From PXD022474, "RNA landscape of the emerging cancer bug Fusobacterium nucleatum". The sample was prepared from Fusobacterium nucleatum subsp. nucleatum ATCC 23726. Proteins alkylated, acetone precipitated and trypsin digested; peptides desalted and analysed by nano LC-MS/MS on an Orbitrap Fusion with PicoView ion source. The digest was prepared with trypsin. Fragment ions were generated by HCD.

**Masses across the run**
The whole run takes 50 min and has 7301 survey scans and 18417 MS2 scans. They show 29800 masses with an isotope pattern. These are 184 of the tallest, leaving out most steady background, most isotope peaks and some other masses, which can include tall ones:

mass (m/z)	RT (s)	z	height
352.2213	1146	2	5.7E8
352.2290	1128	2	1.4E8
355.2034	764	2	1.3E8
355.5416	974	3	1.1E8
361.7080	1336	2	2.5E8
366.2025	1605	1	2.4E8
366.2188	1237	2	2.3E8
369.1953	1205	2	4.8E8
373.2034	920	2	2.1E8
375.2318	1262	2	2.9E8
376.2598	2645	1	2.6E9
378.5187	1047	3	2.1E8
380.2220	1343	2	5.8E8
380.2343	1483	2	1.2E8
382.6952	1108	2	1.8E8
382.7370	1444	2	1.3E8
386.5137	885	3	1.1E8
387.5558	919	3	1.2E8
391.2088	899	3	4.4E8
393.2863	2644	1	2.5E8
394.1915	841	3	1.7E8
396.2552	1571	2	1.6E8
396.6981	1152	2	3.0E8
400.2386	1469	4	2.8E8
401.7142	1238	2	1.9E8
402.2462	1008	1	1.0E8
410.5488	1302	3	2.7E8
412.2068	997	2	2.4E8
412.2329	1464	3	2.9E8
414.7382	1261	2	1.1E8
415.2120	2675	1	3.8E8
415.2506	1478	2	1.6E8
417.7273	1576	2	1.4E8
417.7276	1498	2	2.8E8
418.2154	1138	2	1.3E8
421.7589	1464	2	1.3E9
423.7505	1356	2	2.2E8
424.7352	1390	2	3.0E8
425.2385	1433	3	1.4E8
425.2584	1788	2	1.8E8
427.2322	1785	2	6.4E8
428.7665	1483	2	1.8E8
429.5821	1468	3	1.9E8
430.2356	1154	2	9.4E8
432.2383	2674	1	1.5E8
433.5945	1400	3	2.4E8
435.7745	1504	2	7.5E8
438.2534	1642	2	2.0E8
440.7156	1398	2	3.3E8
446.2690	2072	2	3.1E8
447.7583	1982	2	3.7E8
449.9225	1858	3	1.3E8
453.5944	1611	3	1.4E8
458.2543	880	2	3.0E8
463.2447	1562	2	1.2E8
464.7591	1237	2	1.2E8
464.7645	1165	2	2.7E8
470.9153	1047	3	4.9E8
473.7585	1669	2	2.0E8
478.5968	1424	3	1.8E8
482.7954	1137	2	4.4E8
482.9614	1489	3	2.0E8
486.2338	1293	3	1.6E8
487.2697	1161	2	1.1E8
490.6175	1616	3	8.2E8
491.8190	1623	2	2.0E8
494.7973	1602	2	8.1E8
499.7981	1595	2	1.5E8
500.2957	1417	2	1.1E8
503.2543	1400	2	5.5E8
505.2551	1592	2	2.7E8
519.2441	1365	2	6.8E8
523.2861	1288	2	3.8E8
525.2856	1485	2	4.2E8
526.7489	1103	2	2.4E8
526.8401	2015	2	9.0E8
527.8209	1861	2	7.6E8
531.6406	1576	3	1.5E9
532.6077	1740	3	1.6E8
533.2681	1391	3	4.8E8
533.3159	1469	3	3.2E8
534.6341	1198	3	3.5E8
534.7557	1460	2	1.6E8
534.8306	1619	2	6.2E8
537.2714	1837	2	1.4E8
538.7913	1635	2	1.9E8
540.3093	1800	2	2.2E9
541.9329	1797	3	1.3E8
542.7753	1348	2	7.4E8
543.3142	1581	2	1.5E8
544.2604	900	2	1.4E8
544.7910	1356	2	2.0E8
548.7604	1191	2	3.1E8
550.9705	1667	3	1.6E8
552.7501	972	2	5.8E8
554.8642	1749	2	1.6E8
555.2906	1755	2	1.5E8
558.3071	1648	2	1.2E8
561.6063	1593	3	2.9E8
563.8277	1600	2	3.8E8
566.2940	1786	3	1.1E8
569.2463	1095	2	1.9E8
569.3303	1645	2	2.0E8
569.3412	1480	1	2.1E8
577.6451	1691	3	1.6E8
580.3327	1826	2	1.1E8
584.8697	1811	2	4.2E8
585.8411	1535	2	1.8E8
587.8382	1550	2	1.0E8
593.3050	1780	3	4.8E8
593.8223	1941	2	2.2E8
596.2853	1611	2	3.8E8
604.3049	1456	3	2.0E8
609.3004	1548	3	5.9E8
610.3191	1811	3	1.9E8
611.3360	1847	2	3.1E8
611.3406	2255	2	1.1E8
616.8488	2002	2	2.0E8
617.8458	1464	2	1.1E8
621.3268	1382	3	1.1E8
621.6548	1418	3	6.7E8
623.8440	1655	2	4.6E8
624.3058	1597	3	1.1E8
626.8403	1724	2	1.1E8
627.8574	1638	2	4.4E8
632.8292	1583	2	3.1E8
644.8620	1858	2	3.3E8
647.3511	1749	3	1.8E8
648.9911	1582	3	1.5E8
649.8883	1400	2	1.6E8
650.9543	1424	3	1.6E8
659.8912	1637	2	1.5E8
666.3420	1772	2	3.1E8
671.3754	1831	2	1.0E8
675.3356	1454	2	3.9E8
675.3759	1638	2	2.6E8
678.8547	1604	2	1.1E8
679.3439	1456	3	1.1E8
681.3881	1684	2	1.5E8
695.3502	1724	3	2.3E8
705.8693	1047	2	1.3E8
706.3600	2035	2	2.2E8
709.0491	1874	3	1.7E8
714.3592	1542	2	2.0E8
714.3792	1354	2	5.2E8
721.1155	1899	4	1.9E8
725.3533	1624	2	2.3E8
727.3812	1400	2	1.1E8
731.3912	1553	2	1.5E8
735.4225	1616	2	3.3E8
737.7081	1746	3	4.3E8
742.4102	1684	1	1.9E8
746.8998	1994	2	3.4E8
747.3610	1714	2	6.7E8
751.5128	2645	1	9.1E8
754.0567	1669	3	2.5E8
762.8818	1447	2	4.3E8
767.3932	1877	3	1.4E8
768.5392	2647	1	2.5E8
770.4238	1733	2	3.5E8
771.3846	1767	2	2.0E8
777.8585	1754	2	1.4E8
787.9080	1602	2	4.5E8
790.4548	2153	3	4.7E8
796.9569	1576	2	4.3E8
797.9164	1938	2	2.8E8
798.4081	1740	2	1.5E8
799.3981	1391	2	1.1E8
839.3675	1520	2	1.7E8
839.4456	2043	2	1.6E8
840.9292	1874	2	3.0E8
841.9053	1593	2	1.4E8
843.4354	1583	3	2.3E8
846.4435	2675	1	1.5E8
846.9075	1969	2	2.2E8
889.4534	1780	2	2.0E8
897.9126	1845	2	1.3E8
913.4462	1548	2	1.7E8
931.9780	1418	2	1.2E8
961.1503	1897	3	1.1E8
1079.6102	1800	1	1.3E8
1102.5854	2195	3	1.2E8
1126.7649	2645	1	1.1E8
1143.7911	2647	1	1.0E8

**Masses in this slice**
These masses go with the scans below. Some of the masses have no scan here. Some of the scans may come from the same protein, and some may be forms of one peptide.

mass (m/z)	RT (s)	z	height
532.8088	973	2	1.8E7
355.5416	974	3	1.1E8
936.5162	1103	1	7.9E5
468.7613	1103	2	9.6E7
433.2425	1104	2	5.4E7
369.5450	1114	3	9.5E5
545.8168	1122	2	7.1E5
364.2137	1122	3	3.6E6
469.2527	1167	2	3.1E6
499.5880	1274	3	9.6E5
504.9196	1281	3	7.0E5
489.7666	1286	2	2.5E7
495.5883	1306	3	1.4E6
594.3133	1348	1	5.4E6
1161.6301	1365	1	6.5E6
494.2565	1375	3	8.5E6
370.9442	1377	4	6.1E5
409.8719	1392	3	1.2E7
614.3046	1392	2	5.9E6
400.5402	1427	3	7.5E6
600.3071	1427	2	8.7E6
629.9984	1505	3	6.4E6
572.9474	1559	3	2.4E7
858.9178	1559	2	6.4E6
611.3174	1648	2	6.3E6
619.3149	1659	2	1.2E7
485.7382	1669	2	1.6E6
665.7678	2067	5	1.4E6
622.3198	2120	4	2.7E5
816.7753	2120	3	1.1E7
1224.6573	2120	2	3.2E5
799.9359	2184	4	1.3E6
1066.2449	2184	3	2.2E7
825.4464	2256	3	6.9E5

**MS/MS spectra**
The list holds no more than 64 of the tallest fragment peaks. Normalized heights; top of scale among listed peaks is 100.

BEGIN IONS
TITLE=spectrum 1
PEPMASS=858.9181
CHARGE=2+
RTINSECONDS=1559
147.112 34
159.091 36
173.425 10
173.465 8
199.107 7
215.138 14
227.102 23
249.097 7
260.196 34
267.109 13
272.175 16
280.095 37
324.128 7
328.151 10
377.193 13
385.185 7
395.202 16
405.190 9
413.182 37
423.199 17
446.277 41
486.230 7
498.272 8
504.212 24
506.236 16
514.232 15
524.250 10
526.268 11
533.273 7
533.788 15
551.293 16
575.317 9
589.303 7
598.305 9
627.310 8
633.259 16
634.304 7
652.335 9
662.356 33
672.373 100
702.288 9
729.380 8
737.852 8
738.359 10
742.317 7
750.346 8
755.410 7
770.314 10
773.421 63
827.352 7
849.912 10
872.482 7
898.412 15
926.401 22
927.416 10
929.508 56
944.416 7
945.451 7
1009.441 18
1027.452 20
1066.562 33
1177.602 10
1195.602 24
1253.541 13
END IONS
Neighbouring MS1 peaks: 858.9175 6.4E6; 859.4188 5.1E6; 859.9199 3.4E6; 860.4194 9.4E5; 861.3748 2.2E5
Candidates:
  ELC[Trioxidation]KEHGVTPEWIK	90%
Protein: Acetyl-CoA C-acetyltransferase (atoB, D5RE94)
Interpreted peaks: 147.112 y1; 159.091 imm. W; 199.107 internal-TP; 215.138 a2; 227.102 internal-PE; 249.097 internal-EH-H2O; 260.196 y2; 267.109 internal-EH; 280.095 internal-C[Trioxidation]K; 324.128 internal-EHG; 328.151 internal-TPE; 377.193 internal-KEH-H2O; 395.202 internal-KEH; 413.182 internal-PEW; 423.199 internal-EHGV; 446.277 y3; 504.212 b4-H2O; 514.232 b9-H2O++; 526.268 internal-PEWI; 533.788 y9++; 575.317 y4; 589.303 y10-H2O++; 598.305 y10++; 633.259 b5-H2O; 662.356 y11++; 672.373 y5; 737.852 y12++; 738.359 y12++ isotope; 755.410 y6-H2O; 770.314 b6-H2O; 773.421 y6; 849.912 prec-H2O++; 872.482 y7; 926.401 b8-H2O; 929.508 y8; 944.416 b8; 1027.452 b9-H2O; 1066.562 y9; 1177.602 y10-H2O; 1195.602 y10; 1253.541 b11-H2O

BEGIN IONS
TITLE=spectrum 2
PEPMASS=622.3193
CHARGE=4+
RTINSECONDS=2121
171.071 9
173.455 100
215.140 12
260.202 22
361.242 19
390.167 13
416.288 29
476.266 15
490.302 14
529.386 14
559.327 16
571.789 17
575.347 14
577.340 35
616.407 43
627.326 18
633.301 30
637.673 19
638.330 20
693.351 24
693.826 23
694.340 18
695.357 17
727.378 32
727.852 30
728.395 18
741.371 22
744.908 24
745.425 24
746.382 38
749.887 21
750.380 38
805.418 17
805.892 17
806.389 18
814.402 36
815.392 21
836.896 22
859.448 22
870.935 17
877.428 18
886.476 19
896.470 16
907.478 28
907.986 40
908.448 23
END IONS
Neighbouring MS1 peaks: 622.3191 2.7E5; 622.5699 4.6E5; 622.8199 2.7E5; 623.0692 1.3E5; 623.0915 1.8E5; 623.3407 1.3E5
Candidates:
  LKDM[Oxidation]ELIELNEAFAAQSLGVIK and a calcium ion in place of two protons (+37.947 Da), position not fixed by the fragments	40%
Protein: Acetyl-CoA C-acetyltransferase (atoB, D5RE94), if the peptide is right
Interpreted peaks: 260.202 y2; 416.288 y4; 616.407 y6; 627.326 y12-H2O++; 633.301 b5; 693.351 y13++; 741.371 y14-NH3++; 746.382 b6; 749.887 y14++; 805.418 y15-H2O++; 805.892 y15-NH3++; 806.389 y15-NH3++ isotope; 814.402 y15++; 859.448 b7; 870.935 y16++

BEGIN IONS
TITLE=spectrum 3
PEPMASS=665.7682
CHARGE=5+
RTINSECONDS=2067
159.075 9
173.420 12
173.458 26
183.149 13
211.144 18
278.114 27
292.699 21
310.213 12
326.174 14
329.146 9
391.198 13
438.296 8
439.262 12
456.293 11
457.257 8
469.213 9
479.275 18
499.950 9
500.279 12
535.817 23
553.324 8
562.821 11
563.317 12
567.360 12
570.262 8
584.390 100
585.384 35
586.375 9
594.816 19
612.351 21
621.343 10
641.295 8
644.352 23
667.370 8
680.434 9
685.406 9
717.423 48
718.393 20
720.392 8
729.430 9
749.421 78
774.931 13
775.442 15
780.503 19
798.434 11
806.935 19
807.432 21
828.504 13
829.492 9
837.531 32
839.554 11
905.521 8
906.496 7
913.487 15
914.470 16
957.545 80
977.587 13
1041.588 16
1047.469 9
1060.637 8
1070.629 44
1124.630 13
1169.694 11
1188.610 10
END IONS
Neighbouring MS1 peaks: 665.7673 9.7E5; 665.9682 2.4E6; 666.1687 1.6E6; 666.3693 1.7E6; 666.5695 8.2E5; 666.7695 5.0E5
Candidates:
  YNLKPLVEIVATGTGGVDPLVM[Oxidation]GM[Oxidation]GPVPAIRK	99%
Protein: Acetyl-CoA C-acetyltransferase (atoB, D5RE94)
Interpreted peaks: 183.149 internal-PL-CO; 211.144 internal-PL; 278.114 b2; 292.699 y5++; 310.213 internal-PLV; 326.174 internal-DPL; 329.146 internal-GGVD; 391.198 b3; 479.275 b8++; 499.950 y14+++; 535.817 b9++; 562.821 y11-CH4SO++; 563.317 y11-CH4SO++ isotope; 567.360 y5-NH3; 584.390 y5; 594.816 y11++; 612.351 b11-NH3++; 644.352 y12++; 717.423 y14-CH4SO++; 729.430 b6; 749.421 y14++; 774.931 y15-CH4SO++; 780.503 y7; 806.935 y15++; 807.432 y15++ isotope; 828.504 b7; 837.531 y8; 913.487 y18++; 957.545 b8; 977.587 y10-CH4SO; 1041.588 y10; 1070.629 b9; 1124.630 y11-CH4SO; 1169.694 b10

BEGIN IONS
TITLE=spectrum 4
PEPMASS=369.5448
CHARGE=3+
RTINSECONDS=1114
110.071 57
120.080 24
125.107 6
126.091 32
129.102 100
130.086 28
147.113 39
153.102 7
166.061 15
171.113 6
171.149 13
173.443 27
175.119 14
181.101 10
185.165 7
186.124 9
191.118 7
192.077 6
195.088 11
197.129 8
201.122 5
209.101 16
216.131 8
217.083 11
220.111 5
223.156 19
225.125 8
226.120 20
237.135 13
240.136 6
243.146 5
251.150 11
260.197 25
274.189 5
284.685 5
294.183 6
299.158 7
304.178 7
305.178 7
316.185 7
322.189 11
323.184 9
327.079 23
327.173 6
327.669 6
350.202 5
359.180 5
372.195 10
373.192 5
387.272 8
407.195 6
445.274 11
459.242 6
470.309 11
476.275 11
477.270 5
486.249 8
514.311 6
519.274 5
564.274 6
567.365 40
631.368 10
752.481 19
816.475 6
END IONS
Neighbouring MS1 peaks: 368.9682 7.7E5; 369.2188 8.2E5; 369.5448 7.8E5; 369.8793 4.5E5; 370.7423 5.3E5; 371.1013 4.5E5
Candidates:
  [Acetyl]-KAFNKTDLK	85%
Protein: Acetyl-CoA C-acetyltransferase (atoB, D5RE94)
Interpreted peaks: 120.080 imm. F; 129.102 y1-H2O; 130.086 y1-NH3; 147.113 y1; 171.113 b1; 225.125 b2-NH3; 260.197 y2; 316.185 b5++; 372.195 b3-NH3; 459.242 y4-NH3; 476.275 y4; 631.368 b5

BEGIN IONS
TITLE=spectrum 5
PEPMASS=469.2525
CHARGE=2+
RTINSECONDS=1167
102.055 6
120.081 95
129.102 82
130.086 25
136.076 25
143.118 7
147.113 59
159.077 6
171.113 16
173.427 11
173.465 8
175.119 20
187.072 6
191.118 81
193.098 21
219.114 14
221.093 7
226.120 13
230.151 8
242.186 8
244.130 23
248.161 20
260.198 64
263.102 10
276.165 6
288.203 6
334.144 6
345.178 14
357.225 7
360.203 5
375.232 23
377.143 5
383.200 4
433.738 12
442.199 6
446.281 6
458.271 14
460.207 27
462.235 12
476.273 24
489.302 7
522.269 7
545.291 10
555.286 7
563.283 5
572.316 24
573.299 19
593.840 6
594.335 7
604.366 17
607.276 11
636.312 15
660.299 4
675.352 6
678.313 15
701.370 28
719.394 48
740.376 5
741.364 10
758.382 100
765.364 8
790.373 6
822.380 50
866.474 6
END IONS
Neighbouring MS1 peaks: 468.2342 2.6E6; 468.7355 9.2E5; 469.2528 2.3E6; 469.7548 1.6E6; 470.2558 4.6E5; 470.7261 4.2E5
Relative to scan 4, the neutral mass is about 169.12 Da lighter. Recurring here: that scan's y1, y2 and y4. Moved by the same mass: that scan's b5 to 462.235 (b4 here).
Candidates:
  AFN[Deamidated]KTDLK	99%
Protein: Acetyl-CoA C-acetyltransferase (atoB, D5RE94)
Interpreted peaks: 120.081 imm. F; 129.102 y1-H2O; 130.086 y1-NH3; 147.113 y1; 191.118 a2; 219.114 b2; 230.151 internal-KT; 242.186 y2-H2O; 244.130 internal-N[Deamidated]K; 260.198 y2; 263.102 internal-FN[Deamidated]; 334.144 b3; 345.178 internal-N[Deamidated]KT; 360.203 y6++; 433.738 y7++; 460.207 internal-N[Deamidated]KTD; 462.235 b4; 476.273 y4; 563.283 b5; 604.366 y5; 660.299 b6-H2O; 678.313 b6; 701.370 y6-H2O; 719.394 y6; 866.474 y7

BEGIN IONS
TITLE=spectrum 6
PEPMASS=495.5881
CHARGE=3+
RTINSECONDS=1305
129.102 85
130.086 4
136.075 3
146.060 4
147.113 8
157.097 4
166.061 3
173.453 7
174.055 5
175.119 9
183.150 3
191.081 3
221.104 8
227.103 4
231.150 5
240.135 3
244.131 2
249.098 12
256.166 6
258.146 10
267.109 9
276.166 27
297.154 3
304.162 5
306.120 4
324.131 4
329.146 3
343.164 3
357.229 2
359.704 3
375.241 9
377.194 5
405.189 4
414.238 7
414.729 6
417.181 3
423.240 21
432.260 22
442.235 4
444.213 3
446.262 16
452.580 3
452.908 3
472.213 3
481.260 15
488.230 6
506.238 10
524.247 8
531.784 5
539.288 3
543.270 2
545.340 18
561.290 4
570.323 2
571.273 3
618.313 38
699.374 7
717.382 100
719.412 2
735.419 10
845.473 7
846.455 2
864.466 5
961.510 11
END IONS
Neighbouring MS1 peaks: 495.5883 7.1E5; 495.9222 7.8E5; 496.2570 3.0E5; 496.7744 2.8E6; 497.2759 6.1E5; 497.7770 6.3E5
Candidates:
  EHGVTPEW[Trp->Kynurenin]IKER	90%
Protein: Acetyl-CoA C-acetyltransferase (atoB, D5RE94)
Interpreted peaks: 175.119 y1; 240.135 internal-GVT-H2O; 249.098 b2-H2O; 258.146 internal-GVT; 267.109 b2; 304.162 y2; 306.120 b3-H2O; 324.131 b3; 405.189 b4-H2O; 417.181 internal-PEW[Trp->Kynurenin]; 432.260 y3; 481.260 y7++; 506.238 b5-H2O; 524.247 b5; 531.784 y8++; 545.340 y4; 735.419 y5; 846.455 y6-H2O; 864.466 y6; 961.510 y7

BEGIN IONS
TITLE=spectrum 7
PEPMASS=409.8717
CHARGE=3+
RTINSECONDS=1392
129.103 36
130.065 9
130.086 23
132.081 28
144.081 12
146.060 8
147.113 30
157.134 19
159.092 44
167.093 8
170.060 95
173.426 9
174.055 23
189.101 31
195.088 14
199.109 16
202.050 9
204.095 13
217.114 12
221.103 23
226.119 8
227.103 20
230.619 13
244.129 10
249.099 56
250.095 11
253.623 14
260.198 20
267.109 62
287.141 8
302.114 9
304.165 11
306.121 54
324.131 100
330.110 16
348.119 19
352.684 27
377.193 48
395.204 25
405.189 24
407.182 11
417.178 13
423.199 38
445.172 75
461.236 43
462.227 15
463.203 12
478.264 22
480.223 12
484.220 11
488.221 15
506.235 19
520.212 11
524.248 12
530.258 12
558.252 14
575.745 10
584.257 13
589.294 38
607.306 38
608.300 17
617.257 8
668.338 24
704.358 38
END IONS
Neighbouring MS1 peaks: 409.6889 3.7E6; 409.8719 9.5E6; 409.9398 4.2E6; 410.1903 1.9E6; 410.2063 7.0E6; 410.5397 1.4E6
Relative to scan 6, this peptide measures about 257.15 Da lighter. The peaks in common include that scan's b2, b3 and b5. Shifted by that mass, divided by the ion's charge: scan 6's y5 to 478.264 (y3 here), y6 to 607.306 (y4 here), y7 to 704.358 (y5 here), y7++ to 352.684 (y5++ here).
Candidates:
  EHGVTPEW[Dioxidation]IK	90%
Protein: Acetyl-CoA C-acetyltransferase (atoB, D5RE94)
Interpreted peaks: 129.103 y1-H2O; 130.086 y1-NH3; 147.113 y1; 159.092 imm. W; 167.093 internal-HG-CO; 195.088 internal-HG; 199.109 internal-TP; 227.103 internal-PE; 249.099 b2-H2O; 253.623 b5-H2O++; 260.198 y2; 267.109 b2; 306.121 b3-H2O; 324.131 b3; 330.110 internal-EW[Dioxidation]-H2O; 348.119 internal-EW[Dioxidation]; 352.684 y5++; 395.204 a4; 405.189 b4-H2O; 423.199 b4; 445.172 internal-PEW[Dioxidation]; 461.236 y3-NH3; 478.264 y3; 506.235 b5-H2O; 524.248 b5; 558.252 internal-PEW[Dioxidation]I; 589.294 y4-H2O; 607.306 y4; 704.358 y5

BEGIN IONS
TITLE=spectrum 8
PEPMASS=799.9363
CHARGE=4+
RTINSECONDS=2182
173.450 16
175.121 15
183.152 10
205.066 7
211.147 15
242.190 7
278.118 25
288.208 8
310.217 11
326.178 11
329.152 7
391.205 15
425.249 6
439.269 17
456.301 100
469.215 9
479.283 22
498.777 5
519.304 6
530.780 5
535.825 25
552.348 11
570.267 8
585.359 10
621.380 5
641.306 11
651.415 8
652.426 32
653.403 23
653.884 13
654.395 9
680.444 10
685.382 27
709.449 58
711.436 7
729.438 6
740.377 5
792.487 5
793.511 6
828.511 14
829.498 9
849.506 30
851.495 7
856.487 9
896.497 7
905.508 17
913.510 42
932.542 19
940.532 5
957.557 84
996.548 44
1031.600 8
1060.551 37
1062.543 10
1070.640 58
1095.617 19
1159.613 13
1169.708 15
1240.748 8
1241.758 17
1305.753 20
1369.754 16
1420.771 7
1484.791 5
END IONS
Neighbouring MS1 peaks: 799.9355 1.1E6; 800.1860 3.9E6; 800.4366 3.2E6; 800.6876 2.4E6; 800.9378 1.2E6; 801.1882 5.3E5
Compared with scan 3, the neutral mass is about 128.09 Da lighter. The peaks in common include that scan's b3, b6, b7, b8, b8++, b9, b9++ and b10. Moved by the same mass, divided by the ion's charge: scan 3's y5 to 456.301 (y4 here), y7 to 652.426 (y6 here), y8 to 709.449 (y7 here), y10 to 913.510 (y9 here), y11++ to 530.780 (y10++ here).
Candidates:
  YNLKPLVEIVATGTGGVDPLVM[Oxidation]GM[Oxidation]GPVPAIR	99%
Protein: Acetyl-CoA C-acetyltransferase (atoB, D5RE94)
Interpreted peaks: 175.121 y1; 183.152 internal-PL-CO; 205.066 internal-M[Oxidation]G; 211.147 internal-PL; 242.190 internal-LK; 278.118 b2; 288.208 y2; 310.217 internal-PLV; 326.178 internal-DPL; 329.152 internal-GGVD; 391.205 b3; 425.249 internal-VDPL; 439.269 y4-NH3; 456.301 y4; 479.283 b8++; 498.777 y10-CH4SO++; 519.304 b4; 530.780 y10++; 535.825 b9++; 552.348 internal-PLVEI; 585.359 b10++; 651.415 internal-PLVEIV; 652.426 y6; 685.382 y13++; 709.449 y7; 711.436 b6-H2O; 729.438 b6; 792.487 y8-CH4SO; 828.511 b7; 849.506 y9-CH4SO; 856.487 y8; 905.508 b18-H2O++; 913.510 y9; 940.532 b8-NH3; 957.557 b8; 996.548 y10-CH4SO; 1060.551 y10; 1070.640 b9; 1095.617 y11-CH4SO; 1159.613 y11; 1169.708 b10; 1240.748 b11; 1305.753 y13-CH4SO; 1369.754 y13; 1484.791 y14

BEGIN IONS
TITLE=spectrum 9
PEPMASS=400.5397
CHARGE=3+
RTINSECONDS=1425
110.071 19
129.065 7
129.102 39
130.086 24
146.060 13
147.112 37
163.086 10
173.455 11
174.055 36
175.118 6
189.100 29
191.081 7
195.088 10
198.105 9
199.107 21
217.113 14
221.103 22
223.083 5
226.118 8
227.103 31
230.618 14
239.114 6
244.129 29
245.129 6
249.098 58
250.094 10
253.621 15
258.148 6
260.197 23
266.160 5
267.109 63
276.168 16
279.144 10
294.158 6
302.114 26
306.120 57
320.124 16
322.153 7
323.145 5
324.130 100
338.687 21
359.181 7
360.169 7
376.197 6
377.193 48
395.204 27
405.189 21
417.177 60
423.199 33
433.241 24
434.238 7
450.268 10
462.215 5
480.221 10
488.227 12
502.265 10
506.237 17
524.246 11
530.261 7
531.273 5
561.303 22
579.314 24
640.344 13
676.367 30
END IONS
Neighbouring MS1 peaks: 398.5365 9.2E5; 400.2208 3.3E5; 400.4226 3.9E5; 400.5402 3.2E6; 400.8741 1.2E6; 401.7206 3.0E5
Relative to scan 6, this peptide measures about 285.15 Da lighter. The peaks in common include scan 6's b2, b3 and b5. Moved by the same mass: scan 6's y3 to 147.112 (y1 here), y4 to 260.197 (y2 here), y5 to 450.268 (y3 here), y6 to 579.314 (y4 here), y7 to 676.367 (y5 here).
Candidates:
  EHGVTPEW[Trp->Kynurenin]IK	90%
Protein: Acetyl-CoA C-acetyltransferase (atoB, D5RE94)
Interpreted peaks: 110.071 imm. H; 129.102 y1-H2O; 130.086 y1-NH3; 147.112 y1; 195.088 internal-HG; 199.107 internal-TP; 227.103 internal-PE; 239.114 a2; 249.098 b2-H2O; 253.621 b5-H2O++; 260.197 y2; 267.109 b2; 294.158 internal-HGV; 302.114 internal-EW[Trp->Kynurenin]-H2O; 306.120 b3-H2O; 320.124 internal-EW[Trp->Kynurenin]; 324.130 b3; 338.687 y5++; 395.204 a4; 405.189 b4-H2O; 417.177 internal-PEW[Trp->Kynurenin]; 423.199 b4; 433.241 y3-NH3; 450.268 y3; 506.237 b5-H2O; 524.246 b5; 530.261 internal-PEW[Trp->Kynurenin]I; 561.303 y4-H2O; 579.314 y4; 676.367 y5

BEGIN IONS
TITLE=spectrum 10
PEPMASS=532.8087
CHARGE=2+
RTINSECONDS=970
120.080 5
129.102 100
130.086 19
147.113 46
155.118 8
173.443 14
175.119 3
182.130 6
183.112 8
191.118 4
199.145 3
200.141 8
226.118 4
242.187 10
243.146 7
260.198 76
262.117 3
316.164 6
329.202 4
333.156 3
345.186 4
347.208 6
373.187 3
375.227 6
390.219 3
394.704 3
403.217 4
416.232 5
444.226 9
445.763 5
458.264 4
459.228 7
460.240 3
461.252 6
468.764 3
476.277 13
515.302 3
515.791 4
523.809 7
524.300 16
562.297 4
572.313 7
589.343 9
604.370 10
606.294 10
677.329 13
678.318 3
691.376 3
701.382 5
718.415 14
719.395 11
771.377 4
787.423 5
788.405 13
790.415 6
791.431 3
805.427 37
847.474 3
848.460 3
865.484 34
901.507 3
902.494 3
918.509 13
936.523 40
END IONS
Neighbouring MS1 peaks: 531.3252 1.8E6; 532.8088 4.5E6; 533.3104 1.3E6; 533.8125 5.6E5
Against scan 4, this peptide measures about 42.01 Da lighter. Shared peaks include that scan's y1, y2 and y4.
Candidates:
  KAFNKTDLK	99%
Protein: Acetyl-CoA C-acetyltransferase (atoB, D5RE94)
Interpreted peaks: 120.080 imm. F; 129.102 y1-H2O; 130.086 y1-NH3; 147.113 y1; 182.130 b2-H2O; 183.112 b2-NH3; 200.141 b2; 242.187 y2-H2O; 243.146 internal-NK; 260.198 y2; 329.202 b3-H2O; 333.156 internal-AFN; 347.208 b3; 375.227 y3; 390.219 internal-FNK; 394.704 b7-NH3++; 403.217 b7++; 444.226 b4-NH3; 458.264 y4-H2O; 461.252 b4; 468.764 y8++; 476.277 y4; 523.809 prec-H2O++; 524.300 prec-NH3++; 604.370 y5; 701.382 y6-NH3; 718.415 y6; 787.423 b7-H2O; 788.405 b7-NH3; 805.427 b7; 847.474 y7-H2O; 848.460 y7-NH3; 865.484 y7; 918.509 b8; 936.523 y8

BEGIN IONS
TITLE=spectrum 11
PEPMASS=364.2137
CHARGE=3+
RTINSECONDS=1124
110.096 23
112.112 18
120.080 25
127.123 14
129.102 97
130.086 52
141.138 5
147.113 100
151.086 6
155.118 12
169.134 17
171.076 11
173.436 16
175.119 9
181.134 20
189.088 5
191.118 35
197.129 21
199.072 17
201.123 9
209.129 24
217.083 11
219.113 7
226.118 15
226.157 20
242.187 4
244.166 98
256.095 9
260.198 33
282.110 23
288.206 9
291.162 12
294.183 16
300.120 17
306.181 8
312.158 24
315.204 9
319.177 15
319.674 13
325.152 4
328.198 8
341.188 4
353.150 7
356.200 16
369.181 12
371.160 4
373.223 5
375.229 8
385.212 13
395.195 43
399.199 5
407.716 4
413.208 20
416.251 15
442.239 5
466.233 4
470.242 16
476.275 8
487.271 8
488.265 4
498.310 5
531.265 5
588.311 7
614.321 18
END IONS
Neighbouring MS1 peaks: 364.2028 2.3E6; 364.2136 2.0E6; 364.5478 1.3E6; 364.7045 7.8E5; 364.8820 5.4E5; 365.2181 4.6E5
Compared with scan 10, this peptide measures about 26.02 Da heavier. Recurring here: scan 10's y1, y2, y3 and y4. Shifted by that mass: that scan's b2 to 226.157, b3 to 373.223, b4 to 487.271.
Candidates:
  [Delta:H(2)C(2)]-KAFNKTDLK	85%
Protein: Acetyl-CoA C-acetyltransferase (atoB, D5RE94)
Interpreted peaks: 120.080 imm. F; 127.123 a1; 129.102 y1-H2O; 130.086 y1-NH3; 147.113 y1; 155.118 b1; 209.129 b2-NH3; 226.157 b2; 242.187 y2-H2O; 260.198 y2; 356.200 b3-NH3; 373.223 b3; 375.229 y3; 407.716 b7-NH3++; 470.242 b4-NH3; 476.275 y4; 487.271 b4

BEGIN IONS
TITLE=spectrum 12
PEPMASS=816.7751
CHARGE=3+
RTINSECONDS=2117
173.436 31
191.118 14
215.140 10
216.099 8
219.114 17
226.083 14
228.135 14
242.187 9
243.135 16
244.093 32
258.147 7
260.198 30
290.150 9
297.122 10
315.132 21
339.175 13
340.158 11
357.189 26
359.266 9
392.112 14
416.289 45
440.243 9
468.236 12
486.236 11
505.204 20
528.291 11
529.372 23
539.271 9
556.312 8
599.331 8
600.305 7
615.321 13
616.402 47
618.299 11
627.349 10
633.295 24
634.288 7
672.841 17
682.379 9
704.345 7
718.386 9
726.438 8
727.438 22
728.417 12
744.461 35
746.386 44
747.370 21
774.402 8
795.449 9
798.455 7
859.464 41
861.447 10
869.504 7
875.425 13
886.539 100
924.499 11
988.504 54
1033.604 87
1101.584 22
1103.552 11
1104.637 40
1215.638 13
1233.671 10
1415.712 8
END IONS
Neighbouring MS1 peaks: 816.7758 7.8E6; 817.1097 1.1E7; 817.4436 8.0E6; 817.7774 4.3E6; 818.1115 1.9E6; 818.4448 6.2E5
Candidates:
  LKDM[Oxidation]ELIELNEAFAAQSLGVIK	99%
Protein: Acetyl-CoA C-acetyltransferase (atoB, D5RE94)
Interpreted peaks: 191.118 internal-AF-CO; 215.140 internal-EL-CO; 216.099 internal-QS; 219.114 internal-AF; 226.083 internal-NE-H2O; 228.135 internal-LN; 242.187 b2; 243.135 internal-EL; 244.093 internal-NE; 258.147 internal-SLG; 260.198 y2; 290.150 internal-AFA; 297.122 internal-NEA-H2O; 315.132 internal-NEA; 359.266 y3; 392.112 internal-DM[Oxidation]E; 416.289 y4; 486.236 b4-H2O; 529.372 y5; 616.402 y6; 633.295 b5; 672.841 b11++; 682.379 b6-CH4SO; 718.386 a6; 727.438 y7-NH3; 744.461 y7; 746.386 b6; 859.464 b7; 869.504 y9-NH3; 886.539 y9; 988.504 b8; 1033.604 y10; 1101.584 b9; 1104.637 y11; 1215.638 b10; 1233.671 y12; 1415.712 b12

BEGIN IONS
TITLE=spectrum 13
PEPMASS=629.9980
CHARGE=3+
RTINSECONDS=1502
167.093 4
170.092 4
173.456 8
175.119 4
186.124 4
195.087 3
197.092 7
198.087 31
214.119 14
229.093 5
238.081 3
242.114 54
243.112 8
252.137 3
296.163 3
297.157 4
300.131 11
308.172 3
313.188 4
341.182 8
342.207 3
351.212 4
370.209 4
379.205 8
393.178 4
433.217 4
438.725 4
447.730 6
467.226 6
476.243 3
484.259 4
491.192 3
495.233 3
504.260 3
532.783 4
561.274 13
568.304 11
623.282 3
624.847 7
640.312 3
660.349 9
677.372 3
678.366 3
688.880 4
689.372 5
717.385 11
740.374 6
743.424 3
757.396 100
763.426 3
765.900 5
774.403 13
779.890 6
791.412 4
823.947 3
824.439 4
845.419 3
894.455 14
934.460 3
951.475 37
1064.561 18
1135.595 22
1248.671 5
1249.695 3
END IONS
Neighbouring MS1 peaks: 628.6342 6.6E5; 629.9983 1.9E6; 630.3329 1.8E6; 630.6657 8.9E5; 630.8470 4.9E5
Candidates:
  [Delta:H(2)C(2)]-TNVNGGAIALGHPVGASGNR	75%
Protein: Acetyl-CoA C-acetyltransferase (atoB, D5RE94), if the peptide is right
Interpreted peaks: 167.093 internal-GH-CO; 175.119 y1; 195.087 internal-GH; 214.119 a2; 229.093 internal-NGG; 242.114 b2; 300.131 internal-NGGA; 308.172 internal-LGH; 313.188 a3; 341.182 b3; 379.205 y8++; 433.217 y4; 438.725 y9-H2O++; 447.730 y9++; 476.243 y10++; 504.260 y5; 532.783 y11++; 561.274 y6; 568.304 y12++; 623.282 b7-NH3; 624.847 y13++; 640.312 b7; 660.349 y7; 688.880 y15++; 717.385 y16++; 740.374 y8-NH3; 757.396 y8; 765.900 y17-NH3++; 774.403 y17++; 791.412 b18-H2O++; 823.947 y18++; 824.439 b9; 894.455 y9; 934.460 y10-NH3; 951.475 y10; 1064.561 y11; 1135.595 y12; 1248.671 y13

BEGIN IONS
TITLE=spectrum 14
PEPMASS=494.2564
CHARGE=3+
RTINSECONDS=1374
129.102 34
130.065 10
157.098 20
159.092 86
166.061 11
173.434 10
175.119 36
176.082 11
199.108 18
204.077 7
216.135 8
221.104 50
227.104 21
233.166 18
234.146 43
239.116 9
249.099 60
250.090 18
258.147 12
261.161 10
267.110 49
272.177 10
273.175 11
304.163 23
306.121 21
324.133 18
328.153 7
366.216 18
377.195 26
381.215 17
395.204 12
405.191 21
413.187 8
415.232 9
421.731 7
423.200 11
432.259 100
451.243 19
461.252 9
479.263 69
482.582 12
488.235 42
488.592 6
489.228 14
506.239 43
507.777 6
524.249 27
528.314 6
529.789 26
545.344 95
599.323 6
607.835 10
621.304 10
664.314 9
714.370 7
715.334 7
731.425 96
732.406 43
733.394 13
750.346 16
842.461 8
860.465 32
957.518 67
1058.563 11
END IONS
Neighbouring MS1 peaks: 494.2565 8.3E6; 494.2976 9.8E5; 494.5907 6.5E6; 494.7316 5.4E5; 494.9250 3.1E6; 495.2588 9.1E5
Against scan 6, the neutral mass is about 4.00 Da lighter. Recurring here: scan 6's b2, b3, b5, y1, y2, y3 and y4. Moved by the same mass, divided by the ion's charge: scan 6's y5 to 731.425, y6 to 860.465, y7 to 957.518, y7++ to 479.263, y8++ to 529.789.
Candidates:
  EHGVTPEWIKER	99%
Protein: Acetyl-CoA C-acetyltransferase (atoB, D5RE94)
Interpreted peaks: 129.102 internal-GV-CO; 157.098 internal-GV; 159.092 imm. W; 175.119 y1; 199.108 internal-TP; 227.104 internal-PE; 239.116 a2; 249.099 b2-H2O; 258.147 internal-KE; 267.110 b2; 273.175 y4++; 304.163 y2; 306.121 b3-H2O; 324.133 b3; 328.153 internal-TPE; 366.216 y5++; 395.204 a4; 405.191 b4-H2O; 413.187 internal-PEW; 415.232 y3-NH3; 421.731 y6-H2O++; 423.200 b4; 432.259 y3; 451.243 y11+++; 479.263 y7++; 506.239 b5-H2O; 524.249 b5; 528.314 y4-NH3; 529.789 y8++; 545.344 y4; 599.323 y10-NH3++; 607.835 y10++; 621.304 b6; 731.425 y5; 750.346 b7; 842.461 y6-H2O; 860.465 y6; 957.518 y7; 1058.563 y8

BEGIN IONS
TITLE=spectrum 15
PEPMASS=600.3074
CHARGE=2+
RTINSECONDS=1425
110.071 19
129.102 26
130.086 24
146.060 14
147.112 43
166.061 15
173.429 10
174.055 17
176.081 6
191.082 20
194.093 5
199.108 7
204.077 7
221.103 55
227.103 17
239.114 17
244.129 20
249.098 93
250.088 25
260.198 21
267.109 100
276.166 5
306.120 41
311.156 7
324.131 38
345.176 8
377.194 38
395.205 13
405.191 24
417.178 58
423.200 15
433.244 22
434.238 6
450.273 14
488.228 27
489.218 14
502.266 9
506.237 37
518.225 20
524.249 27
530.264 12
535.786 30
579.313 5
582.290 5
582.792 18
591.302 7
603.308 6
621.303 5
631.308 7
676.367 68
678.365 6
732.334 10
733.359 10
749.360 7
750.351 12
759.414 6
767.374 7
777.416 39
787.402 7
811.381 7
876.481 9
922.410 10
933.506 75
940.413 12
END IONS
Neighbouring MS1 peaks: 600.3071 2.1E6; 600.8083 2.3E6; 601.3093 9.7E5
The same neutral mass as scan 9, at another charge and at about the same time. Recurring here: that scan's b3, b4, b5, y1, y2, y3, y4 and y5.
Candidates:
  EHGVTPEW[Trp->Kynurenin]IK	90%
Protein: Acetyl-CoA C-acetyltransferase (atoB, D5RE94)
Interpreted peaks: 110.071 imm. H; 129.102 y1-H2O; 130.086 y1-NH3; 147.112 y1; 199.108 internal-TP; 227.103 internal-PE; 239.114 a2; 249.098 b2-H2O; 260.198 y2; 267.109 b2; 306.120 b3-H2O; 311.156 b6++; 324.131 b3; 395.205 a4; 405.191 b4-H2O; 417.178 internal-PEW[Trp->Kynurenin]; 423.200 b4; 433.244 y3-NH3; 450.273 y3; 506.237 b5-H2O; 518.225 internal-TPEW[Trp->Kynurenin]; 524.249 b5; 530.264 internal-PEW[Trp->Kynurenin]I; 535.786 y9++; 579.313 y4; 591.302 prec-H2O++; 621.303 b6; 676.367 y5; 732.334 b7-H2O; 750.351 b7; 759.414 y6-H2O; 777.416 y6; 876.481 y7; 922.410 b8-H2O; 933.506 y8; 940.413 b8

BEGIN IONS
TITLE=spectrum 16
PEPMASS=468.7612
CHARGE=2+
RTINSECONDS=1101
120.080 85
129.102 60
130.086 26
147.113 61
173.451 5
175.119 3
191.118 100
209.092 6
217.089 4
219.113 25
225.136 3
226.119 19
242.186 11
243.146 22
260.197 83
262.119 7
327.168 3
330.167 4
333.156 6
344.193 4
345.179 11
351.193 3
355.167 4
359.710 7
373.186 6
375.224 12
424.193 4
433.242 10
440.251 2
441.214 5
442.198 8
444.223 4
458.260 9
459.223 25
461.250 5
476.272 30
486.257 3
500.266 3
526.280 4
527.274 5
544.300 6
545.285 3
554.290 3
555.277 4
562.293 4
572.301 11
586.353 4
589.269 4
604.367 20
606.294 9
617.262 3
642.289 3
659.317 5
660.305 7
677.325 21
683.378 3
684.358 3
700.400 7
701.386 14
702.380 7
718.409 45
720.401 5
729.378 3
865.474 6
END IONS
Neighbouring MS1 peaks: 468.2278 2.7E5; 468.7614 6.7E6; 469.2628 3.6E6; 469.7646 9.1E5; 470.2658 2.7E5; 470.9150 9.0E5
Compared with scan 5, this peptide measures about 0.98 Da lighter. Shared peaks include scan 5's b2, y1, y2, y4 and y5. Shifted by that mass: scan 5's b3 to 333.156, b4 to 461.250, b5 to 562.293, b6 to 677.325, y6 to 718.409.
Candidates:
  AFNKTDLK	99%
Protein: Acetyl-CoA C-acetyltransferase (atoB, D5RE94)
Interpreted peaks: 120.080 imm. F; 129.102 y1-H2O; 130.086 y1-NH3; 147.113 y1; 191.118 a2; 219.113 b2; 242.186 y2-H2O; 243.146 internal-NK; 260.197 y2; 262.119 internal-FN; 327.168 internal-KTD-H2O; 330.167 internal-TDL; 333.156 b3; 344.193 internal-NKT; 345.179 internal-KTD; 351.193 y6-NH3++; 359.710 y6++; 375.224 y3; 433.242 y7++; 444.223 b4-NH3; 458.260 y4-H2O; 459.223 internal-NKTD; 461.250 b4; 476.272 y4; 562.293 b5; 586.353 y5-H2O; 604.367 y5; 659.317 b6-H2O; 660.305 b6-NH3; 677.325 b6; 700.400 y6-H2O; 701.386 y6-NH3; 718.409 y6; 865.474 y7

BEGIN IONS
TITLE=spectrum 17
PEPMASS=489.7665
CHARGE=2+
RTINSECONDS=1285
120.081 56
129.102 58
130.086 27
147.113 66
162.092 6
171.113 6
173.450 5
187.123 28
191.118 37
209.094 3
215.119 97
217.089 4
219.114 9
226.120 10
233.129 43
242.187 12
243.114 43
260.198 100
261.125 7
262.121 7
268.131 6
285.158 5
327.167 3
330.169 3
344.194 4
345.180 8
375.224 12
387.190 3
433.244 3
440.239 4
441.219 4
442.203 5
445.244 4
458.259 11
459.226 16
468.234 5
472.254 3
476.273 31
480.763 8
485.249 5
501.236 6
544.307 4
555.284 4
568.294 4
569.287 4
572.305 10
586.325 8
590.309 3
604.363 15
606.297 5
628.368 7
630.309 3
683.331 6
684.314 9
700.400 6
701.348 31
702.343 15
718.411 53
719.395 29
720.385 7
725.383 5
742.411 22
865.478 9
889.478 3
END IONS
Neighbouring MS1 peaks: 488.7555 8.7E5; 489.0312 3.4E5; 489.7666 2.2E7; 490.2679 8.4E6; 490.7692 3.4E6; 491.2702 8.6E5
Against scan 16, the neutral mass is about 42.01 Da heavier. The peaks in common include that scan's y1, y2, y3, y4, y5, y6, y7 and y7++. Shifted by that mass: scan 16's b2 to 261.125.
Candidates:
  [Acetyl]-AFNKTDLK	90%
Protein: Acetyl-CoA C-acetyltransferase (atoB, D5RE94)
Interpreted peaks: 120.081 imm. F; 129.102 y1-H2O; 130.086 y1-NH3; 147.113 y1; 233.129 a2; 242.187 y2-H2O; 243.114 b2-H2O; 260.198 y2; 261.125 b2; 262.121 internal-FN; 327.167 internal-KTD-H2O; 330.169 internal-TDL; 344.194 internal-NKT; 345.180 internal-KTD; 375.224 y3; 433.244 y7++; 458.259 y4-H2O; 476.273 y4; 480.763 prec-H2O++; 485.249 b4-H2O; 604.363 y5; 700.400 y6-H2O; 718.411 y6; 865.478 y7

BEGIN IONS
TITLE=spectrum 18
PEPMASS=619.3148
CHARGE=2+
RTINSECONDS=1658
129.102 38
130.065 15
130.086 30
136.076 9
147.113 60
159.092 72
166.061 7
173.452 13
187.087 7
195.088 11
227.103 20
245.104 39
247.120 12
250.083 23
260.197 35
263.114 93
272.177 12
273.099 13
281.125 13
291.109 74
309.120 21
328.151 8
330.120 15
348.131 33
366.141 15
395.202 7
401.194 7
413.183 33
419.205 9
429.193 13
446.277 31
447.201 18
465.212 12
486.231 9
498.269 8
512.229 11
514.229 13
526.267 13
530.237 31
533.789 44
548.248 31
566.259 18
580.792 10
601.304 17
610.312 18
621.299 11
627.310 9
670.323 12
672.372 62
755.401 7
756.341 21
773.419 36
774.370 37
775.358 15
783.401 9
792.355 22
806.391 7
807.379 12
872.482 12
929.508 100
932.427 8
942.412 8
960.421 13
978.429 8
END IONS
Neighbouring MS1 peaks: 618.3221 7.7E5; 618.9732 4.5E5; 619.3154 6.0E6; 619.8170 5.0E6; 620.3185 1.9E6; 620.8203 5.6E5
Relative to scan 15, the neutral mass is about 38.01 Da heavier. Shared peaks include that scan's y1 and y2. Moved by the same mass: scan 15's b8 to 978.429.
Candidates:
  [Acetyl]-EHGVTPEWIK	85%
Protein: Acetyl-CoA C-acetyltransferase (atoB, D5RE94)
Interpreted peaks: 129.102 y1-H2O; 130.086 y1-NH3; 147.113 y1; 159.092 imm. W; 195.088 internal-HG; 227.103 internal-PE; 260.197 y2; 281.125 a2; 291.109 b2-H2O; 309.120 b2; 328.151 internal-TPE; 348.131 b3-H2O; 366.141 b3; 395.202 internal-HGVT; 413.183 internal-PEW; 446.277 y3; 447.201 b4-H2O; 465.212 b4; 514.229 internal-TPEW; 526.267 internal-PEWI; 533.789 y9++; 548.248 b5-H2O; 566.259 b5; 610.312 prec-H2O++; 672.372 y5; 755.401 y6-H2O; 773.419 y6; 792.355 b7; 872.482 y7; 929.508 y8; 960.421 b8-H2O; 978.429 b8

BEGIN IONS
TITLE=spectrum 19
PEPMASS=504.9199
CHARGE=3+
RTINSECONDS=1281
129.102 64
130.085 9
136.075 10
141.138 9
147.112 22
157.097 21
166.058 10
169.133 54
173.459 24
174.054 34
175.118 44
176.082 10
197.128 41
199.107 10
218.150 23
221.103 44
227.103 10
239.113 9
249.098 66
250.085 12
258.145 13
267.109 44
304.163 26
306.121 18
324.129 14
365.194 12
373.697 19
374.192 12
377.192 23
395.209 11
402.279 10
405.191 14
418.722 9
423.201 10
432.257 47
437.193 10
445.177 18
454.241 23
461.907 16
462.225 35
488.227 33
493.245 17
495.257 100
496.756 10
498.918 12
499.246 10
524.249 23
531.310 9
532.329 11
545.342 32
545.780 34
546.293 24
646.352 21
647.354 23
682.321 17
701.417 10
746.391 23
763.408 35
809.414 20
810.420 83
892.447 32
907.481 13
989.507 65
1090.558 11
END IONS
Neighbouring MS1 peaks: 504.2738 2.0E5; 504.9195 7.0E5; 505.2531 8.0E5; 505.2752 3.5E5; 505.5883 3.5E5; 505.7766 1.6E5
Against scan 14, the neutral mass is about 31.99 Da heavier. Shared peaks include scan 14's b2, b3, b4, b5, y1, y2, y3 and y4. Shifted by that mass, divided by the ion's charge: that scan's y5 to 763.408, y6 to 892.447, y7 to 989.507, y7++ to 495.257, y8 to 1090.558.
Candidates:
  EHGVTPEW[Dioxidation]IKER	90%
Protein: Acetyl-CoA C-acetyltransferase (atoB, D5RE94)
Interpreted peaks: 129.102 internal-GV-CO; 157.097 internal-GV; 175.118 y1; 199.107 internal-TP; 227.103 internal-PE; 239.113 a2; 249.098 b2-H2O; 258.145 internal-KE; 267.109 b2; 304.163 y2; 306.121 b3-H2O; 324.129 b3; 373.697 y5-NH3++; 405.191 b4-H2O; 423.201 b4; 432.257 y3; 461.907 y11+++; 495.257 y7++; 498.918 prec-H2O+++; 499.246 prec-NH3+++; 524.249 b5; 545.342 y4; 545.780 y8++; 746.391 y5-NH3; 763.408 y5; 892.447 y6; 989.507 y7; 1090.558 y8

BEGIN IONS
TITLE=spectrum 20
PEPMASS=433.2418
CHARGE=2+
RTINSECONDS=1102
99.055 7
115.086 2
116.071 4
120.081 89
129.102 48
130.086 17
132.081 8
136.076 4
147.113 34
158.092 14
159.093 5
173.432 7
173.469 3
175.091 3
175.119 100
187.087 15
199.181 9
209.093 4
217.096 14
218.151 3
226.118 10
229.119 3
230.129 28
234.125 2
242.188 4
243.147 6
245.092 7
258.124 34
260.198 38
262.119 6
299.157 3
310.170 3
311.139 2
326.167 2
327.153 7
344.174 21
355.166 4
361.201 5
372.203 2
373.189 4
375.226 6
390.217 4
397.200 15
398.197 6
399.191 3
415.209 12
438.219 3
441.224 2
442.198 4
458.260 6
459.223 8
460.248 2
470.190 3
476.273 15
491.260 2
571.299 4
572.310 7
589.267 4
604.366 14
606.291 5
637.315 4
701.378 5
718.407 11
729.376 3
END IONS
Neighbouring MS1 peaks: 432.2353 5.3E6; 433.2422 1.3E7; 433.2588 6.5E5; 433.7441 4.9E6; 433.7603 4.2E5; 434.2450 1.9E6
Compared with scan 16, the neutral mass is about 71.04 Da lighter. The two peak together, so the shorter may have broken off the longer in the ion source. Recurring here: scan 16's y1, y2, y3, y4, y5 and y6. Shifted by that mass: that scan's b3 to 262.119 (b2 here), b4 to 390.217 (b3 here), b5 to 491.260 (b4 here), b6 to 606.291 (b5 here).
Candidates:
  FNKTDLK	99%
Protein: Acetyl-CoA C-acetyltransferase (atoB, D5RE94)
Interpreted peaks: 120.081 imm. F; 129.102 y1-H2O; 130.086 y1-NH3; 147.113 y1; 229.119 internal-DL; 230.129 y4-NH3++; 234.125 a2; 242.188 y2-H2O; 243.147 internal-NK; 245.092 b2-NH3; 260.198 y2; 262.119 b2; 372.203 b3-H2O; 373.189 b3-NH3; 375.226 y3; 390.217 b3; 458.260 y4-H2O; 459.223 internal-NKTD; 476.273 y4; 491.260 b4; 589.267 b5-NH3; 604.366 y5; 606.291 b5; 701.378 y6-NH3; 718.407 y6

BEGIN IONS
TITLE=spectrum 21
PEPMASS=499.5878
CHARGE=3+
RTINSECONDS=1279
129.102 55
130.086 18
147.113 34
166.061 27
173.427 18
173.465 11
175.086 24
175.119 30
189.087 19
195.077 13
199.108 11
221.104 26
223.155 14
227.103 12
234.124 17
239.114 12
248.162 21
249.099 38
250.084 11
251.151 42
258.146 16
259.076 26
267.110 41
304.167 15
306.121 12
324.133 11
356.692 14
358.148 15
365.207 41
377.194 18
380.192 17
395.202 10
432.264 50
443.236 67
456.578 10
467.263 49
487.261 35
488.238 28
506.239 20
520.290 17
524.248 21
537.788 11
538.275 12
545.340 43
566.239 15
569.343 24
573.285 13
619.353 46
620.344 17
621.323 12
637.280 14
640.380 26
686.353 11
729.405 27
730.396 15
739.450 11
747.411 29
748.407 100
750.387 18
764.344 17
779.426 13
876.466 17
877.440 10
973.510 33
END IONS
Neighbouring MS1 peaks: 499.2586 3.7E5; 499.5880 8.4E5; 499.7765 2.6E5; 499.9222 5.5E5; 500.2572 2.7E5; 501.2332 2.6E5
Relative to scan 14, the neutral mass is about 15.99 Da heavier. The peaks in common include scan 14's b2, b3, b5, y1, y2, y3 and y4. Shifted by that mass, divided by the ion's charge: scan 14's y5 to 747.411, y6 to 876.466, y7 to 973.510, y7++ to 487.261, y8++ to 537.788.
Candidates:
  EHGVTPEW[Oxidation]IKER	90%
Protein: Acetyl-CoA C-acetyltransferase (atoB, D5RE94)
Interpreted peaks: 175.119 y1; 239.114 a2; 249.099 b2-H2O; 258.146 internal-GVT; 267.110 b2; 304.167 y2; 306.121 b3-H2O; 324.133 b3; 365.207 y5-H2O++; 432.264 y3; 456.578 y11+++; 487.261 y7++; 506.239 b5-H2O; 524.248 b5; 537.788 y8++; 545.340 y4; 729.405 y5-H2O; 730.396 y5-NH3; 747.411 y5; 876.466 y6; 973.510 y7

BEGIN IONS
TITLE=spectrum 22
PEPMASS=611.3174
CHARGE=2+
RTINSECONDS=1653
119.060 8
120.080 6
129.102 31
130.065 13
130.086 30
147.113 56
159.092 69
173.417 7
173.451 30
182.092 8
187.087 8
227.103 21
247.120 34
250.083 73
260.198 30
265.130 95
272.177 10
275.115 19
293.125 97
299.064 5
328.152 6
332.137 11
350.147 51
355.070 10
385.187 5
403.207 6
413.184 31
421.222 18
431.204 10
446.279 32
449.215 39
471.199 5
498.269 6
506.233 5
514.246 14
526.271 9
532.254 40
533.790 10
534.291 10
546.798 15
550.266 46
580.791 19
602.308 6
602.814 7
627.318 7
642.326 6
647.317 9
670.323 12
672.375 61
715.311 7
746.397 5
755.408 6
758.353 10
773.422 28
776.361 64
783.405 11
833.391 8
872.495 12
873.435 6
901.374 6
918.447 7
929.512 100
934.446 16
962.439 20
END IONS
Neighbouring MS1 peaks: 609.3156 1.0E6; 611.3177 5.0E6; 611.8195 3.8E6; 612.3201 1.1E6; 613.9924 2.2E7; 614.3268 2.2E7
Against scan 18, this peptide measures about 15.99 Da lighter. Shared peaks include that scan's y1, y2, y3, y5, y6, y7, y8 and y9++. Moved by the same mass: scan 18's b2 to 293.125, b3 to 350.147, b4 to 449.215, b5 to 550.266, b7 to 776.361.
Candidates:
  [Delta:H(2)C(2)]-EHGVTPEWIK	85%
Protein: Acetyl-CoA C-acetyltransferase (atoB, D5RE94)
Interpreted peaks: 129.102 y1-H2O; 130.086 y1-NH3; 147.113 y1; 159.092 imm. W; 227.103 internal-PE; 260.198 y2; 265.130 a2; 275.115 b2-H2O; 293.125 b2; 328.152 internal-TPE; 332.137 b3-H2O; 350.147 b3; 413.184 internal-PEW; 421.222 a4; 431.204 b4-H2O; 446.279 y3; 449.215 b4; 526.271 internal-PEWI; 532.254 b5-H2O; 533.790 y9++; 534.291 y9++ isotope; 550.266 b5; 602.308 prec-H2O++; 602.814 prec-H2O++ isotope; 647.317 b6; 672.375 y5; 755.408 y6-H2O; 758.353 b7-H2O; 773.422 y6; 776.361 b7; 872.495 y7; 929.512 y8; 934.446 a8; 962.439 b8

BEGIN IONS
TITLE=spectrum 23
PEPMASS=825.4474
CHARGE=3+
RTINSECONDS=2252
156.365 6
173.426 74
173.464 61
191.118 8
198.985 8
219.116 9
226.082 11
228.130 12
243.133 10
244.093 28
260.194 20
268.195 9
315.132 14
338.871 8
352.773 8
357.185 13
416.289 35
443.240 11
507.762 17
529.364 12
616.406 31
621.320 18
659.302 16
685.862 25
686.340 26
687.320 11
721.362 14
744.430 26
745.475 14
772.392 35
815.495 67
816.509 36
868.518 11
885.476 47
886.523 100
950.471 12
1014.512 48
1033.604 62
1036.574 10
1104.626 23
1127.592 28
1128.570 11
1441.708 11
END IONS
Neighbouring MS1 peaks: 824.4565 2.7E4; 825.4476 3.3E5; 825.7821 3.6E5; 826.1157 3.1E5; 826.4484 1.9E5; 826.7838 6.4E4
Against scan 12, this peptide measures about 26.02 Da heavier. The peaks in common include scan 12's y2, y4, y5, y6, y9, y10 and y11. Moved by the same mass: that scan's b5 to 659.302, b6 to 772.392, b7 to 885.476, b8 to 1014.512, b9 to 1127.592.
Candidates:
  [Delta:H(2)C(2)]-LKDM[Oxidation]ELIELNEAFAAQSLGVIK	80%
Protein: Acetyl-CoA C-acetyltransferase (atoB, D5RE94), if the peptide is right
Interpreted peaks: 226.082 internal-NE-H2O; 243.133 internal-EL; 244.093 internal-NE; 260.194 y2; 416.289 y4; 443.240 b7++; 507.762 b8++; 529.364 y5; 616.406 y6; 621.320 b10++; 659.302 b5; 721.362 b12++; 772.392 b6; 815.495 y8; 868.518 y9-H2O; 885.476 b7; 886.523 y9; 1014.512 b8; 1033.604 y10; 1104.626 y11; 1127.592 b9; 1441.708 b12

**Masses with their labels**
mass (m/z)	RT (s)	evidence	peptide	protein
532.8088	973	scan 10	KAFNKTDLK	atoB
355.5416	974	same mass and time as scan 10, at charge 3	KAFNKTDLK	atoB
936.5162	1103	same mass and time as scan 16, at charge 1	AFNKTDLK	atoB
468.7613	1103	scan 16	AFNKTDLK	atoB
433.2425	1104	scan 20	FNKTDLK	atoB
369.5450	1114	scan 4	[Acetyl]-KAFNKTDLK	atoB
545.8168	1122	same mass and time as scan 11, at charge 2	[Delta:H(2)C(2)]-KAFNKTDLK	atoB
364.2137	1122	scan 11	[Delta:H(2)C(2)]-KAFNKTDLK	atoB
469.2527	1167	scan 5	AFN[Deamidated]KTDLK	atoB
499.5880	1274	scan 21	EHGVTPEW[Oxidation]IKER	atoB
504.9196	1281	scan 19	EHGVTPEW[Dioxidation]IKER	atoB
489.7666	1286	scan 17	[Acetyl]-AFNKTDLK	atoB
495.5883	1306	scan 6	EHGVTPEW[Trp->Kynurenin]IKER	atoB
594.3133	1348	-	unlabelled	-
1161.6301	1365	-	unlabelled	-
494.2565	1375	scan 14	EHGVTPEWIKER	atoB
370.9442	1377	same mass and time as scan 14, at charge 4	EHGVTPEWIKER	atoB
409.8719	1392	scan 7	EHGVTPEW[Dioxidation]IK	atoB
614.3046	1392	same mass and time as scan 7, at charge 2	EHGVTPEW[Dioxidation]IK	atoB
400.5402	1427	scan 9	EHGVTPEW[Trp->Kynurenin]IK	atoB
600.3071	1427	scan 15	EHGVTPEW[Trp->Kynurenin]IK	atoB
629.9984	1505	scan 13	[Delta:H(2)C(2)]-TNVNGGAIALGHPVGASGNR (uncertain)	atoB, if the peptide is right
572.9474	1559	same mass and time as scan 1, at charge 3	ELC[Trioxidation]KEHGVTPEWIK	atoB
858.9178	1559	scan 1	ELC[Trioxidation]KEHGVTPEWIK	atoB
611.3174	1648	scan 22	[Delta:H(2)C(2)]-EHGVTPEWIK	atoB
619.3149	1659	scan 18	[Acetyl]-EHGVTPEWIK	atoB
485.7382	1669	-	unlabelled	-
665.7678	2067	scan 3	YNLKPLVEIVATGTGGVDPLVM[Oxidation]GM[Oxidation]GPVPAIRK	atoB
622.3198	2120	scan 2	LKDM[Oxidation]ELIELNEAFAAQSLGVIK plus a calcium ion in place of two protons (+37.947 Da), site not determined (only a guess)	atoB, if the peptide is right
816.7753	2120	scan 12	LKDM[Oxidation]ELIELNEAFAAQSLGVIK	atoB
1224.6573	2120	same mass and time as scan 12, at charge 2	LKDM[Oxidation]ELIELNEAFAAQSLGVIK	atoB
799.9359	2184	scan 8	YNLKPLVEIVATGTGGVDPLVM[Oxidation]GM[Oxidation]GPVPAIR	atoB
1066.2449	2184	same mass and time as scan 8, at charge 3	YNLKPLVEIVATGTGGVDPLVM[Oxidation]GM[Oxidation]GPVPAIR	atoB
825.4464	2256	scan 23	[Delta:H(2)C(2)]-LKDM[Oxidation]ELIELNEAFAAQSLGVIK (uncertain)	atoB, if the peptide is right

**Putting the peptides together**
- Scans 1, 3, 4, 5, 6, 7, 8, 9, 10, 11, 12, 14, 15, 16, 17, 18, 19, 20, 21 and 22: 9 peptides of Acetyl-CoA C-acetyltransferase (atoB, D5RE94). These scans cover residues 268-345 of its 402 residues. Scans 2, 13 and 23 may belong here too.